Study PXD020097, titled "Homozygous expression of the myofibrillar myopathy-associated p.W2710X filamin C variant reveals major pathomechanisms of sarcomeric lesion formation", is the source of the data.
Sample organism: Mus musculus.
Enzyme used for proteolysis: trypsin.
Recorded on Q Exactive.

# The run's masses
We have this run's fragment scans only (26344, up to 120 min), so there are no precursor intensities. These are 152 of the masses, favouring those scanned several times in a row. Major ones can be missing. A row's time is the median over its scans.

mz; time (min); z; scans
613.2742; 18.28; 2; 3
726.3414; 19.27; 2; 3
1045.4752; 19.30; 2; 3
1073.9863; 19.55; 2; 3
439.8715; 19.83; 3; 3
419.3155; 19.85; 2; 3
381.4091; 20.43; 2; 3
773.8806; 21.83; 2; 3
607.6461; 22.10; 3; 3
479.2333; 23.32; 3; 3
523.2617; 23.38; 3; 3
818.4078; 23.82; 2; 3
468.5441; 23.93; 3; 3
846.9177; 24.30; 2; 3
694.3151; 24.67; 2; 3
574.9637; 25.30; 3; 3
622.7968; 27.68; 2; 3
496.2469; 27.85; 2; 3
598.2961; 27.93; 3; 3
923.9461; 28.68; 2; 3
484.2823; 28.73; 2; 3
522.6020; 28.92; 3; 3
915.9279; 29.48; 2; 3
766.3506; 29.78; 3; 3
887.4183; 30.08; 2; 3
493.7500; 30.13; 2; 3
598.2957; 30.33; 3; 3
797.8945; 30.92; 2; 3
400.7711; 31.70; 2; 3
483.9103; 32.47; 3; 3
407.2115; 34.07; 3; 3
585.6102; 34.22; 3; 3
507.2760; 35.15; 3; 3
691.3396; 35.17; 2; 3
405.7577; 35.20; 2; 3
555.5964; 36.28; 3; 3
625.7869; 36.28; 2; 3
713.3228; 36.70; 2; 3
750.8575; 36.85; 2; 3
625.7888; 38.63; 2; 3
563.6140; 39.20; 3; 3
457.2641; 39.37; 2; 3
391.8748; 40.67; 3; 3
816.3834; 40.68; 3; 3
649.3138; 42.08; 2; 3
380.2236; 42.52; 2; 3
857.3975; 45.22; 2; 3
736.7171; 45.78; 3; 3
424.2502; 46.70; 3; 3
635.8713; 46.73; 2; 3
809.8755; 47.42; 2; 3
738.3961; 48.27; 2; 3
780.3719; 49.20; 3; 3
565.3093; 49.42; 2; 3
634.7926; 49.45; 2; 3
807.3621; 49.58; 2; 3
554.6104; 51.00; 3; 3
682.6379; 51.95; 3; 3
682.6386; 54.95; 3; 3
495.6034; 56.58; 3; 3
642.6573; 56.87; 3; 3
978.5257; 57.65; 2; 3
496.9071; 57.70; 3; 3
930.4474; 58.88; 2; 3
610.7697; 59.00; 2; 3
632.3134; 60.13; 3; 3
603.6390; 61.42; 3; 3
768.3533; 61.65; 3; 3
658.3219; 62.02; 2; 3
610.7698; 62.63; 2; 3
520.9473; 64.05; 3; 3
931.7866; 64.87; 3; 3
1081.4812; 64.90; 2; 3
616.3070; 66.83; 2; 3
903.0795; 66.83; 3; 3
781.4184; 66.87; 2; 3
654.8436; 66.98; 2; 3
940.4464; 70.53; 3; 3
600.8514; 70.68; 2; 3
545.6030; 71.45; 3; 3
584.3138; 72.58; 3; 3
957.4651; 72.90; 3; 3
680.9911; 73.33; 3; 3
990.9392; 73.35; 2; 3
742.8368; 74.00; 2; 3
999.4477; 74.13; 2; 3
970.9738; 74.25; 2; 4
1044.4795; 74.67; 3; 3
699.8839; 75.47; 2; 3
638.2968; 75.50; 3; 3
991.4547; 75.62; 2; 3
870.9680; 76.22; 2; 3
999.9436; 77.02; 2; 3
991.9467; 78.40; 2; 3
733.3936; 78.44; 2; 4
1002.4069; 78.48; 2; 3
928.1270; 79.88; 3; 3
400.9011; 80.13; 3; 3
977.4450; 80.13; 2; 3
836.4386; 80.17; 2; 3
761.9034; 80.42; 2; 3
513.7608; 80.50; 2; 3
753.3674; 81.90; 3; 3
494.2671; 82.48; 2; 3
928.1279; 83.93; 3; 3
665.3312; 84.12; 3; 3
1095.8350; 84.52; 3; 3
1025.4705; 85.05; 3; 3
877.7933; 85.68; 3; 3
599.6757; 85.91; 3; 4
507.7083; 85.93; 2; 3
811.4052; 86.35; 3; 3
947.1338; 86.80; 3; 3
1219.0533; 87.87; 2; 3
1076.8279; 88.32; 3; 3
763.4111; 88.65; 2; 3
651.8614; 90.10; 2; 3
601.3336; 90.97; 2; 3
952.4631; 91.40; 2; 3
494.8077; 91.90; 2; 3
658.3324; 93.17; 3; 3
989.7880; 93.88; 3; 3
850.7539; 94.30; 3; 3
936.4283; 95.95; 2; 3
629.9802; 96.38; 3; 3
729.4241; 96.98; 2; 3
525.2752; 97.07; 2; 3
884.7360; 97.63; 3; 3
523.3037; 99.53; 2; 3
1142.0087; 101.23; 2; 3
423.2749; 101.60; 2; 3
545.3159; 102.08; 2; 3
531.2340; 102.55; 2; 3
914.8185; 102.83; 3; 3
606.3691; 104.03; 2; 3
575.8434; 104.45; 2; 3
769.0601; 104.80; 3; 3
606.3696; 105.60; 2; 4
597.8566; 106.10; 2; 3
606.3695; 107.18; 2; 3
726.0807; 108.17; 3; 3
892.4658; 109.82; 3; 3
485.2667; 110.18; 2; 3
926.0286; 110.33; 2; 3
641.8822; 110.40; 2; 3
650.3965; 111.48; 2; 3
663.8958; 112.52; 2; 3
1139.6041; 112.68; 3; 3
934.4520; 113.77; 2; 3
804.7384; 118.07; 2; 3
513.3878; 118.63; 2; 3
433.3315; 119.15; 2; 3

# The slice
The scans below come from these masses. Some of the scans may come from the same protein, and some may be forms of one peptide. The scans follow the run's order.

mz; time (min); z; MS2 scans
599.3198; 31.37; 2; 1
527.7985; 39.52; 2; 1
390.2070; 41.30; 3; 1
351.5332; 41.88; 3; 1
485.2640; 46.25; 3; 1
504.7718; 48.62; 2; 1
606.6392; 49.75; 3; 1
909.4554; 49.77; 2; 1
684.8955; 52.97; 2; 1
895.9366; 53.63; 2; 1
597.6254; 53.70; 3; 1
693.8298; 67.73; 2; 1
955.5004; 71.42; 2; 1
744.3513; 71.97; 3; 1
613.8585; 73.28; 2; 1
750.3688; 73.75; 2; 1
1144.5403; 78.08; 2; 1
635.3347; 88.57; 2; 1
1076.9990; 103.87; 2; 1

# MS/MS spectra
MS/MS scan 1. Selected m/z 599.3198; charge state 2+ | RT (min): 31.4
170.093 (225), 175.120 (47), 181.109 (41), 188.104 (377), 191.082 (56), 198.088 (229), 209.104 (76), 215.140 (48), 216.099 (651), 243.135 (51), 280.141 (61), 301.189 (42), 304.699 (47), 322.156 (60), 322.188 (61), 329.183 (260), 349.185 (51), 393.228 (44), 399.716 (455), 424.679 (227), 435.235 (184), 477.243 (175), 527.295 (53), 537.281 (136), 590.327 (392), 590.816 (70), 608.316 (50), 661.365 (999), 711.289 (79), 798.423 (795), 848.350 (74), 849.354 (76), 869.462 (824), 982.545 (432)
Likeliest peptide: [+57.0215]-SALAHALQSSR (0.85)
Protein: Myosin-1 (Myh1, Q5SX40)
Fragment annotation: y1 (175.120) | y3 (349.185) | y4 (477.243) | y5 (590.327) | y6 (661.365) | y7 (798.423) | y7^2+ (399.716) | y8 (869.462) | y8^2+ (435.235) | y9 (982.545) | y10^2+ (527.295) | b2 (216.099) | b3 (329.183) | b5 (537.281) | b6 (608.316) | b2-H2O (198.088) | a2 (188.104) | a3 (301.189) | AH-CO internal (181.109) | AH internal (209.104) | AHA internal (280.141) | LAH internal (322.188) | ALAH internal (393.228)

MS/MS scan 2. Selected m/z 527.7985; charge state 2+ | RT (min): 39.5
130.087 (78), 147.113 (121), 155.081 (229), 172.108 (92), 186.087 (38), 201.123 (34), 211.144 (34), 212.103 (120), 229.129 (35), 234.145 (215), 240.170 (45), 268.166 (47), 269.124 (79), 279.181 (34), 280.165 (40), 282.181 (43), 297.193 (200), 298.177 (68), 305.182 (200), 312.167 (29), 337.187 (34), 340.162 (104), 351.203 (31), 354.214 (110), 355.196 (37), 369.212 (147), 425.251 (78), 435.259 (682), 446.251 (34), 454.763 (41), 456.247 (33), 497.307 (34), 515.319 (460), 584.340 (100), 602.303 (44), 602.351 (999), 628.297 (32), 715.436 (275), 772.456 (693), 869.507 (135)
Likeliest peptide: AGGPGISPLASK (0.99)
Protein: Obscurin (Obscn, A2AAJ9)
Fragment annotation: y1 (147.113) | y2 (234.145) | y3 (305.182) | y5 (515.319) | y6 (602.351) | y7 (715.436) | y8 (772.456) | y9 (869.507) | y9^2+ (435.259) | b3 (186.087) | b5 (340.162) | y1-NH3 (130.087) | y5-H2O (497.307) | y6-H2O (584.340) | y10-H2O^2+ (454.763) | a5 (312.167) | GP internal (155.081) | IS internal (201.123) | PL internal (211.144) | GGP internal (212.103) | PGI internal (268.166) | GGPG internal (269.124) | ISP-H2O internal (280.165) | PLA internal (282.181) | ISP internal (298.177) | PGIS internal (355.196) | SPLA internal (369.212)

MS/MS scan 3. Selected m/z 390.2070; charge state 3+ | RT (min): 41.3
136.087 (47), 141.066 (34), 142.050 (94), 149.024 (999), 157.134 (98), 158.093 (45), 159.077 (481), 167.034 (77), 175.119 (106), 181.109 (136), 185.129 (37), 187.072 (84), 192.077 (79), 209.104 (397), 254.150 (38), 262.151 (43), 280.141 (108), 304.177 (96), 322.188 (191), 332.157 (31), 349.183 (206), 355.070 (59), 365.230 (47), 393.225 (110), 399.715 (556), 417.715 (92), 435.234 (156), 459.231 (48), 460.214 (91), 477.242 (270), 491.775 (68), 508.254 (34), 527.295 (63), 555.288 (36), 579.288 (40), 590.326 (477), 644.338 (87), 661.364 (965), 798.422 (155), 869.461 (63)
Against scan 1, this peptide measures about 29.03 Da lighter. The peaks in common include that scan's y4, y5, y6, y7, y7^2+, y8, y8^2+ and y10^2+. Moved by the same mass: that scan's b2 to 187.072, b5 to 508.254, b6 to 579.288.
Likeliest peptide: [+27.9949]-SALAHALQSSR (0.70) or S[+27.9949]ALAHALQSSR (0.20)
Protein: Myosin-1 (Myh1, Q5SX40)
Fragment annotation, assuming the first: y1 (175.119) | y2 (262.151) | y3 (349.183) | y4 (477.242) | y5 (590.326) | y6 (661.364) | y7 (798.422) | y7^2+ (399.715) | y8 (869.461) | y8^2+ (435.234) | y9^2+ (491.775) | y10^2+ (527.295) | b2 (187.072) | b5 (508.254) | b6 (579.288) | y1-NH3 (158.093) | y3-NH3 (332.157) | y4-H2O (459.231) | y4-NH3 (460.214) | y6-NH3 (644.338) | a2 (159.077) | AL-CO internal (157.134) | AH-CO internal (181.109) | AL internal (185.129) | AH internal (209.104) | AHA internal (280.141) | LAH internal (322.188) | ALAH internal (393.225)

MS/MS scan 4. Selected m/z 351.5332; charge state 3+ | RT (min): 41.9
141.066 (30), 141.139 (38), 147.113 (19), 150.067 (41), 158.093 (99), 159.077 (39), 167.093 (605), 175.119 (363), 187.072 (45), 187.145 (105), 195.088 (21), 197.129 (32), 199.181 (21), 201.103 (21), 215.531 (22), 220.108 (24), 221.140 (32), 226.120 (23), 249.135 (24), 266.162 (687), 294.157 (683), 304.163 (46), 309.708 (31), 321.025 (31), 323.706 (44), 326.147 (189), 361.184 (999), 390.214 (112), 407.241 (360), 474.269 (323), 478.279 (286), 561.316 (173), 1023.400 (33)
Likeliest peptide: [+57.0215]-HVLATLGER (0.60) or H[+57.0215]VLATLGER (0.30)
Protein: Myosin light chain 3 (Myl3, P09542)
Fragment annotation, assuming the first: y1 (175.119) | y2 (304.163) | y3 (361.184) | y4 (474.269) | b1 (195.088) | b2 (294.157) | b3 (407.241) | b4 (478.279) | y1-NH3 (158.093) | b5-H2O (561.316) | a1 (167.093) | a2 (266.162) | GE-CO internal (159.077) | GE internal (187.072)

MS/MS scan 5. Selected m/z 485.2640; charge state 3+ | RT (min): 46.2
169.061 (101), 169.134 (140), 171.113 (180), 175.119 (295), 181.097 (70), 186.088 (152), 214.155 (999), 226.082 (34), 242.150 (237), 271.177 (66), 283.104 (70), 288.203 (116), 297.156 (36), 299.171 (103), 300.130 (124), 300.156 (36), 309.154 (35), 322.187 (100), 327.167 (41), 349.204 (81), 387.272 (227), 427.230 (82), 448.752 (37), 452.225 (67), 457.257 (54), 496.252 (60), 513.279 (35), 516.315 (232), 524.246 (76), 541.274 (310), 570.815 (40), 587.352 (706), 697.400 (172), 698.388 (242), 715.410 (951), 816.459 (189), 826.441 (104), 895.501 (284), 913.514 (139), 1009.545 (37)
Likeliest peptide: [+57.0215]-ALGQNPTQAEVLR (0.70)
Protein: Myosin light chain 3 (Myl3, P09542), if the peptide is right
Fragment annotation: y1 (175.119) | y2 (288.203) | y3 (387.272) | y4 (516.315) | y5 (587.352) | y6 (715.410) | y7 (816.459) | y8 (913.514) | y8^2+ (457.257) | b2 (242.150) | b3 (299.171) | b4 (427.230) | b5 (541.274) | y6-H2O (697.400) | y6-NH3 (698.388) | y6-H2O^2+ (349.204) | y8-H2O (895.501) | y9-H2O (1009.545) | b5-NH3 (524.246) | a2 (214.155) | a3 (271.177) | a5 (513.279) | LG internal (171.113) | GQ internal (186.088) | GQN internal (300.130) | AEV internal (300.156) | PTQ-H2O internal (309.154) | PTQ internal (327.167)

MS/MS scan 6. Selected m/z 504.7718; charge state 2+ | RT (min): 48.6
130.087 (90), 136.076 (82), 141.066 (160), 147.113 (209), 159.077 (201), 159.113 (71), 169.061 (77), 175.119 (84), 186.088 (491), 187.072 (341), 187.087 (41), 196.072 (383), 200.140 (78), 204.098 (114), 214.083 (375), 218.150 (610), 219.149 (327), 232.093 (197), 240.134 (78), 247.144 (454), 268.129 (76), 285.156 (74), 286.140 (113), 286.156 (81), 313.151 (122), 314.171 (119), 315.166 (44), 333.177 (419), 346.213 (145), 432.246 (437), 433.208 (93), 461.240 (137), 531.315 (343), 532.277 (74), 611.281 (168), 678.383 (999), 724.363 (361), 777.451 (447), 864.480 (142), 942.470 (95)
Likeliest peptide: [+57.0215]-SSVFVVDAK (0.85)
Protein: Myosin-1 (Myh1, Q5SX40) (or a close relative)
Fragment annotation: y1 (147.113) | y2 (218.150) | y3 (333.177) | y4 (432.246) | y5 (531.315) | y6 (678.383) | y7 (777.451) | y8 (864.480) | b2 (232.093) | y1-NH3 (130.087) | y2-H2O (200.140) | y3-H2O (315.166) | b2-H2O (214.083) | b3-H2O (313.151) | a2 (204.098) | DA-CO internal (159.077) | DA internal (187.072) | VF-CO internal (219.149) | VF internal (247.144) | VDA internal (286.140) | VVD internal (314.171) | VFV internal (346.213) | FVVD internal (461.240)

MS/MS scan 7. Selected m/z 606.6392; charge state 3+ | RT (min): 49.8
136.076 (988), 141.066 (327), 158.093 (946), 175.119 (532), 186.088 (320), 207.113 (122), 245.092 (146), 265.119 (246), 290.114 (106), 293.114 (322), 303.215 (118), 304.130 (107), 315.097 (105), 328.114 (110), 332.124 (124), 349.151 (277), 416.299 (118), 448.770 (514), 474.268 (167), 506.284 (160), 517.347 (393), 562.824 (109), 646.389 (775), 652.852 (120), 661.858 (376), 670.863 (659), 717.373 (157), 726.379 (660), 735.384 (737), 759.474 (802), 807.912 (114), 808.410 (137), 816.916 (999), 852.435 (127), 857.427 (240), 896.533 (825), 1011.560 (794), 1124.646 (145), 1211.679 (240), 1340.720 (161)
Likeliest peptide: NAYEESLDHLETLKR (0.99)
Protein: Myosin-1 (Myh1, Q5SX40)
Fragment annotation: y1 (175.119) | y2 (303.215) | y3 (416.299) | y4 (517.347) | y5 (646.389) | y6 (759.474) | y7 (896.533) | y7^2+ (448.770) | y8 (1011.560) | y8^2+ (506.284) | y9 (1124.646) | y9^2+ (562.824) | y10 (1211.679) | y11 (1340.720) | y11^2+ (670.863) | y12^2+ (735.384) | y13^2+ (816.916) | y14^2+ (852.435) | b2 (186.088) | b3 (349.151) | y11-H2O^2+ (661.858) | y12-H2O^2+ (726.379) | y13-H2O^2+ (807.912) | y13-NH3^2+ (808.410) | b3-NH3 (332.124) | a2 (158.093) | YE-CO internal (265.119) | YE internal (293.114) | Imm-Y (136.076)

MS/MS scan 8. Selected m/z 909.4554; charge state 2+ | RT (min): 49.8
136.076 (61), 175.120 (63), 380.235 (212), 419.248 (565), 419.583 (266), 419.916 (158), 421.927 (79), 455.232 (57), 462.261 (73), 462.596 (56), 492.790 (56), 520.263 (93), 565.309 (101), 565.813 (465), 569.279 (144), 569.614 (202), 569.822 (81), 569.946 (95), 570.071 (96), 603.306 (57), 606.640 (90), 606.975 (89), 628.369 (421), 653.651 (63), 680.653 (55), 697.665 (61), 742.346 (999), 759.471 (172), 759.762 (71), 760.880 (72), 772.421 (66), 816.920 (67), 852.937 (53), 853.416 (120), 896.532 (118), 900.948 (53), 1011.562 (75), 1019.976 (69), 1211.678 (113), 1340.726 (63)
The same neutral mass as scan 7, in a different charge state and at about the same time. Shared peaks include scan 7's y1, y6, y7, y8, y10, y11 and y13^2+.
Likeliest peptide: NAYEESLDHLETLKR (0.99)
Protein: Myosin-1 (Myh1, Q5SX40)
Fragment annotation: y1 (175.120) | y6 (759.471) | y7 (896.532) | y8 (1011.562) | y10 (1211.678) | y11 (1340.726) | y13^2+ (816.920) | p-NH3^2+ (900.948) | Imm-Y (136.076)

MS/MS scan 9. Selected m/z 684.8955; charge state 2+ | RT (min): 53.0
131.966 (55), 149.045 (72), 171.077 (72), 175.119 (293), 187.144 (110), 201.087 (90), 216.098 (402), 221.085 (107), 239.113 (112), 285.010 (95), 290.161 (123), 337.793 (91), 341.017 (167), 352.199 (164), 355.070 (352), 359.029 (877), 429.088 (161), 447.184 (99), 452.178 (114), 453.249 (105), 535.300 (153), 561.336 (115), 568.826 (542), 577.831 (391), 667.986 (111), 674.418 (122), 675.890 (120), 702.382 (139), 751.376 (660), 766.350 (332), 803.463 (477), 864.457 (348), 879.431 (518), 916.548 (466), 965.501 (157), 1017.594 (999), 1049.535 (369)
Likeliest peptide: TLHTLEIVSVTR (0.99)
Protein: Obscurin (Obscn, A2AAJ9)
Fragment annotation: y1 (175.119) | y5 (561.336) | y6 (674.418) | y7 (803.463) | y8 (916.548) | y9 (1017.594) | y10^2+ (577.831) | b3 (352.199) | b4 (453.249) | y10-H2O^2+ (568.826) | a2 (187.144) | p-H2O^2+ (675.890) | HT internal (239.113)

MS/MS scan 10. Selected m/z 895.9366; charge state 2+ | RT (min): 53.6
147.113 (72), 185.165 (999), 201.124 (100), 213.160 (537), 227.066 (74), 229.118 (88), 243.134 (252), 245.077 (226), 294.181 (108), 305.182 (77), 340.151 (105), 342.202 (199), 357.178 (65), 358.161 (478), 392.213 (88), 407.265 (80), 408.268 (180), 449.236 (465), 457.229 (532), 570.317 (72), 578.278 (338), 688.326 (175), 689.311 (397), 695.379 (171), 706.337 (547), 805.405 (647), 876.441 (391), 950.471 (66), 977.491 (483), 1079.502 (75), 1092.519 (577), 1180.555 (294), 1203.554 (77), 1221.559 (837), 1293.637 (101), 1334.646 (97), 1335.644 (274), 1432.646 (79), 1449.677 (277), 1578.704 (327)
Likeliest peptide: VIEDLEDTAVQEGSSAK (0.99)
Protein: Obscurin (Obscn, A2AAJ9)
Fragment annotation: y1 (147.113) | y3 (305.182) | y4 (392.213) | y5 (449.236) | y6 (578.278) | y7 (706.337) | y8 (805.405) | y9 (876.441) | y10 (977.491) | y11 (1092.519) | y12 (1221.559) | y13 (1334.646) | y14 (1449.677) | y15 (1578.704) | b2 (213.160) | b3 (342.202) | b4 (457.229) | b5 (570.317) | y2-NH3 (201.124) | y7-H2O (688.326) | y7-NH3 (689.311) | y12-H2O (1203.554) | y14-NH3 (1432.646) | a2 (185.165) | ED-H2O internal (227.066) | DL internal (229.118) | IE internal (243.134) | ED internal (245.077) | IED-H2O internal (340.151) | VQE internal (357.178) | IED internal (358.161)

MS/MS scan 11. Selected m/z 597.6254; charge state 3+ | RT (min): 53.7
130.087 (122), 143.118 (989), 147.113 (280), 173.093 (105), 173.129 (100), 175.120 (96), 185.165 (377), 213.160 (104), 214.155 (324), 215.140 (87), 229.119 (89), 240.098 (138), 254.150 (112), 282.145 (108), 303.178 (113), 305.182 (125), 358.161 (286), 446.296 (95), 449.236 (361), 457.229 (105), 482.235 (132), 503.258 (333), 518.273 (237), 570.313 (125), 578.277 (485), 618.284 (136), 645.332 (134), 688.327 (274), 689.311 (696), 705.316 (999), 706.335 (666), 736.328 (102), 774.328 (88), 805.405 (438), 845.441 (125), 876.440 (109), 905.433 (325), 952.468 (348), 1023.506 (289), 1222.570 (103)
The same neutral mass as scan 10, in a different charge state and at about the same time. The peaks in common include that scan's b5, y1, y3, y5, y6, y7, y8 and y9.
Likeliest peptide: VIEDLEDTAVQEGSSAK (0.99)
Protein: Obscurin (Obscn, A2AAJ9)
Fragment annotation: y1 (147.113) | y3 (305.182) | y5 (449.236) | y6 (578.277) | y7 (706.335) | y8 (805.405) | y9 (876.440) | b2 (213.160) | b4 (457.229) | b5 (570.313) | y1-NH3 (130.087) | y7-H2O (688.327) | y7-NH3 (689.311) | a2 (185.165) | TA internal (173.093) | DL internal (229.119) | IED internal (358.161)

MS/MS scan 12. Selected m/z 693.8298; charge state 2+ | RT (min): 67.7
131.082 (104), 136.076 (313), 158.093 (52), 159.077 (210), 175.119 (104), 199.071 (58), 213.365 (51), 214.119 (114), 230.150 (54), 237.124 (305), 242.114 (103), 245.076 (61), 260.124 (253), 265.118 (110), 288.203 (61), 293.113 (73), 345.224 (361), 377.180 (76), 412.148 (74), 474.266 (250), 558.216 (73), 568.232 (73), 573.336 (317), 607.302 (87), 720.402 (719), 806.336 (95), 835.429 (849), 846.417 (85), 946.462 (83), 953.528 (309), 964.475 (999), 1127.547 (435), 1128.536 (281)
Likeliest peptide: TGTYEDFVEGLR (0.99)
Protein: Myosin light chain 3 (Myl3, P09542)
Fragment annotation: y1 (175.119) | y2 (288.203) | y3 (345.224) | y4 (474.266) | y5 (573.336) | y6 (720.402) | y7 (835.429) | y8 (964.475) | y9 (1127.547) | b2 (159.077) | b3 (260.124) | y1-NH3 (158.093) | y8-H2O (946.462) | b3-H2O (242.114) | a2 (131.082) | TY-CO internal (237.124) | ED internal (245.076) | TY internal (265.118) | YE internal (293.113) | Imm-Y (136.076)

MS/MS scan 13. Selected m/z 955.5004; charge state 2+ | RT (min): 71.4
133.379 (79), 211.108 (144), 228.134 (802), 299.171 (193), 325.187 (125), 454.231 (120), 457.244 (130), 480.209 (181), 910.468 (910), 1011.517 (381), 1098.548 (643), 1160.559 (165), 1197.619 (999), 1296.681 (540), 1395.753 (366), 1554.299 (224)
Likeliest peptide: VQAESVVVSTPVQEFYK (0.99)
Protein: Obscurin (Obscn, A2AAJ9)
Fragment annotation: y3 (457.244) | y7 (910.468) | y8 (1011.517) | y9 (1098.548) | y10 (1197.619) | y11 (1296.681) | y12 (1395.753) | b2 (228.134) | b3 (299.171) | b2-NH3 (211.108) | PVQ internal (325.187) | PVQE internal (454.231)

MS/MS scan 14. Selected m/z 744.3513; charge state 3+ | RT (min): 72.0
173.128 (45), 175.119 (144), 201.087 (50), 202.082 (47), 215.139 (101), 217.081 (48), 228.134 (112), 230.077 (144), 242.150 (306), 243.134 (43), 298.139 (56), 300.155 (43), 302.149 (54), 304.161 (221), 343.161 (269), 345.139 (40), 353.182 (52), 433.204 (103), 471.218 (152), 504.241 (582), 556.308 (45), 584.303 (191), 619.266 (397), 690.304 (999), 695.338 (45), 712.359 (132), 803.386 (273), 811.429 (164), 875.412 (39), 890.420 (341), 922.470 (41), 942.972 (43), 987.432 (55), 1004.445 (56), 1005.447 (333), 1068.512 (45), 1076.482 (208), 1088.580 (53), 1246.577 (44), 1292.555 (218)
Likeliest peptide: NDLQLQVQSEADSLADAEER (0.99)
Protein: Myosin-1 (Myh1, Q5SX40) (or a close relative)
Fragment annotation: y1 (175.119) | y2 (304.161) | y3 (433.204) | y4 (504.241) | y5 (619.266) | y6 (690.304) | y7 (803.386) | y8 (890.420) | y9 (1005.447) | y10 (1076.482) | y12 (1292.555) | b2 (230.077) | b3 (343.161) | b4 (471.218) | b5 (584.303) | b6 (712.359) | b7 (811.429) | y9-H2O (987.432) | b6-NH3 (695.338) | b8-NH3 (922.470) | a2 (202.082) | a5 (556.308) | EA internal (201.087) | SE internal (217.081) | QV internal (228.134) | LQ internal (242.150) | LAD internal (300.155) | QSE internal (345.139)

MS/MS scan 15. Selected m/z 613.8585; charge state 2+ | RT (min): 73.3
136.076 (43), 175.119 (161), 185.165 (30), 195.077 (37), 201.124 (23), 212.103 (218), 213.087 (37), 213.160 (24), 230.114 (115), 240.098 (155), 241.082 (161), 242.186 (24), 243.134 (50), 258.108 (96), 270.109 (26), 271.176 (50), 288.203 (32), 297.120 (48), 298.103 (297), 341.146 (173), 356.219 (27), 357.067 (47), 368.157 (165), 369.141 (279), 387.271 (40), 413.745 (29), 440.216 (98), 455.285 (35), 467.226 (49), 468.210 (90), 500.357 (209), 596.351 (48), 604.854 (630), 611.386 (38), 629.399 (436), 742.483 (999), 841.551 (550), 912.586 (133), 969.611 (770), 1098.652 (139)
Likeliest peptide: QEGAVLELVIR (0.99)
Protein: Obscurin (Obscn, A2AAJ9)
Fragment annotation: y1 (175.119) | y2 (288.203) | y3 (387.271) | y4 (500.357) | y5 (629.399) | y6 (742.483) | y7 (841.551) | y8 (912.586) | y9 (969.611) | y10 (1098.652) | b2 (258.108) | y2-NH3 (271.176) | y5-H2O (611.386) | b2-H2O (240.098) | b2-NH3 (241.082) | b3-H2O (297.120) | b3-NH3 (298.103) | b4-H2O (368.157) | b4-NH3 (369.141) | b5-H2O (467.226) | b5-NH3 (468.210) | a2 (230.114) | p-H2O^2+ (604.854) | VL-CO internal (185.165) | VL internal (213.160) | LE internal (243.134) | LEL internal (356.219) | VLEL internal (455.285)

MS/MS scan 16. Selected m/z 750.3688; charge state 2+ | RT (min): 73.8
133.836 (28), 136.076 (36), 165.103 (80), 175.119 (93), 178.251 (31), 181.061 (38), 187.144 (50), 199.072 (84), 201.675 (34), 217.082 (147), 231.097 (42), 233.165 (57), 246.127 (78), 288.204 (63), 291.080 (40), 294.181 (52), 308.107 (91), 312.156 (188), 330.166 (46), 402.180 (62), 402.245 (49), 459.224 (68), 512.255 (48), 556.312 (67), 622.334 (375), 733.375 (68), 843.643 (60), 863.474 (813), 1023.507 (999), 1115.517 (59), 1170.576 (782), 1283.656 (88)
Likeliest peptide: ESIFC[+57.0215]IQYNVRA (0.90)
Protein: Myosin-1 (Myh1, Q5SX40) (or a close relative)
Fragment annotation: y5 (622.334) | y7 (863.474) | y8 (1023.507) | y8^2+ (512.255) | y9 (1170.576) | y10 (1283.656) | b2 (217.082) | b3 (330.166) | b2-H2O (199.072) | b3-H2O (312.156) | b4-H2O (459.224) | FC[+57.0215] internal (308.107) | C[+57.0215]IQ internal (402.180) | Imm-Y (136.076)

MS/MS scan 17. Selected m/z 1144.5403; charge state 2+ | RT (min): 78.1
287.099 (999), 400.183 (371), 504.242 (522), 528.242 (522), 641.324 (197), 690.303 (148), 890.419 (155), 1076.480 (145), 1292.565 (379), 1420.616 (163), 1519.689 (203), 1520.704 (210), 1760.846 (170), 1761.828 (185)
Relative to scan 14, this peptide measures about 57.03 Da heavier. Shared peaks include scan 14's y4, y6, y8, y10 and y12. Shifted by that mass: scan 14's b4 to 528.242, b5 to 641.324.
Likeliest peptide: [+57.0215]-NDLQLQVQSEADSLADAEER (0.75)
Protein: Myosin-1 (Myh1, Q5SX40) (or a close relative), if the peptide is right
Fragment annotation: y4 (504.242) | y6 (690.303) | y8 (890.419) | y10 (1076.480) | y12 (1292.565) | y13 (1420.616) | y14 (1519.689) | y16 (1760.846) | b2 (287.099) | b3 (400.183) | b4 (528.242) | b5 (641.324) | y14 13C (1520.704)

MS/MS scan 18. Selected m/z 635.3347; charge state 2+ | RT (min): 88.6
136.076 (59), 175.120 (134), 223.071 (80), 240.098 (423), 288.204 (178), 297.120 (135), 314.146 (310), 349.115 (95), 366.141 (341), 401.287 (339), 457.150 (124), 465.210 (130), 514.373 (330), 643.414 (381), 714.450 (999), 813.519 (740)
Likeliest peptide: [-17.0265]-QQGC[+57.0215]VAELLLR (0.99)
Protein: Obscurin (Obscn, A2AAJ9)
Fragment annotation: y1 (175.120) | y2 (288.204) | y3 (401.287) | y4 (514.373) | y5 (643.414) | y6 (714.450) | y7 (813.519) | b2 (240.098) | b3 (297.120) | b4 (457.150) | b2-NH3 (223.071)

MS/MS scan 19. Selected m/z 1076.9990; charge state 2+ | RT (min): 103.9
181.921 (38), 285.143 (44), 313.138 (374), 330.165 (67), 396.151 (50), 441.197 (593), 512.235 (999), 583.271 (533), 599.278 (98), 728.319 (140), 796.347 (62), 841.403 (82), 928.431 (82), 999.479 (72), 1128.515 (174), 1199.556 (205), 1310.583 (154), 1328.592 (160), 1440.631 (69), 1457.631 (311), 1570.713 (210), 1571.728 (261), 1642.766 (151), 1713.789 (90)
Likeliest peptide: SELQ[-17.0265]AALEEAEASLEHEEGK (0.70)
Protein: Myosin-1 (Myh1, Q5SX40), if the peptide is right
Fragment annotation: y5 (599.278) | y6 (728.319) | y7 (841.403) | y8 (928.431) | y9 (999.479) | y10 (1128.515) | y11 (1199.556) | y12 (1328.592) | y13 (1457.631) | y14 (1570.713) | b3 (330.165) | b4 (441.197) | b5 (512.235) | b6 (583.271) | y12-H2O (1310.583) | EHE internal (396.151) | y14 13C (1571.728)

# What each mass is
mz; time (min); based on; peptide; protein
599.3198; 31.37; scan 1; [+57.0215]-SALAHALQSSR; Myh1
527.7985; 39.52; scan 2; AGGPGISPLASK; Obscn
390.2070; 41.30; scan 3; [+27.9949]-SALAHALQSSR (site uncertain); Myh1
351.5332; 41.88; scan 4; [+57.0215]-HVLATLGER (site uncertain); Myl3
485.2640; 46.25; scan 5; [+57.0215]-ALGQNPTQAEVLR (uncertain); Myl3, if the peptide is right
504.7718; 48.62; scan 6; [+57.0215]-SSVFVVDAK; Myh1 (or a close relative)
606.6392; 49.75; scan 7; NAYEESLDHLETLKR; Myh1
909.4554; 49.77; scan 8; NAYEESLDHLETLKR; Myh1
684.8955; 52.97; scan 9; TLHTLEIVSVTR; Obscn
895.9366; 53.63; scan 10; VIEDLEDTAVQEGSSAK; Obscn
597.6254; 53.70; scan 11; VIEDLEDTAVQEGSSAK; Obscn
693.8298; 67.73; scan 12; TGTYEDFVEGLR; Myl3
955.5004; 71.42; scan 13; VQAESVVVSTPVQEFYK; Obscn
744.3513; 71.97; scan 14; NDLQLQVQSEADSLADAEER; Myh1 (or a close relative)
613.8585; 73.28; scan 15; QEGAVLELVIR; Obscn
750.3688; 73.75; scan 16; ESIFC[+57.0215]IQYNVRA; Myh1 (or a close relative)
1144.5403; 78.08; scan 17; [+57.0215]-NDLQLQVQSEADSLADAEER (uncertain); Myh1 (or a close relative), if the peptide is right
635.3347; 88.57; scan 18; [-17.0265]-QQGC[+57.0215]VAELLLR; Obscn
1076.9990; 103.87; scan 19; SELQ[-17.0265]AALEEAEASLEHEEGK (uncertain); Myh1, if the peptide is right

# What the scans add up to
- Scans 1, 3, 6, 7, 8, 14 and 16: 5 peptides of Myosin-1 (Myh1, Q5SX40). These scans cover residues 36-44, 816-827, 892-911, 1334-1344 and 1493-1507 of its 1942 residues. 3 of the peptides could also come from a close relative. Scans 17 and 19 may belong here too.
- Scans 2, 9, 10, 11, 13, 15 and 18: 6 peptides of Obscurin (Obscn, A2AAJ9). These scans cover residues 3439-3455, 3666-3676, 4884-4894, 5772-5783, 6263-6274 and 6738-6754 of its 8886 residues.
- Scans 4 and 12: 2 peptides of Myosin light chain 3 (Myl3, P09542). These scans cover residues 136-147 and 164-172 of its 204 residues. Scan 5 may belong here too.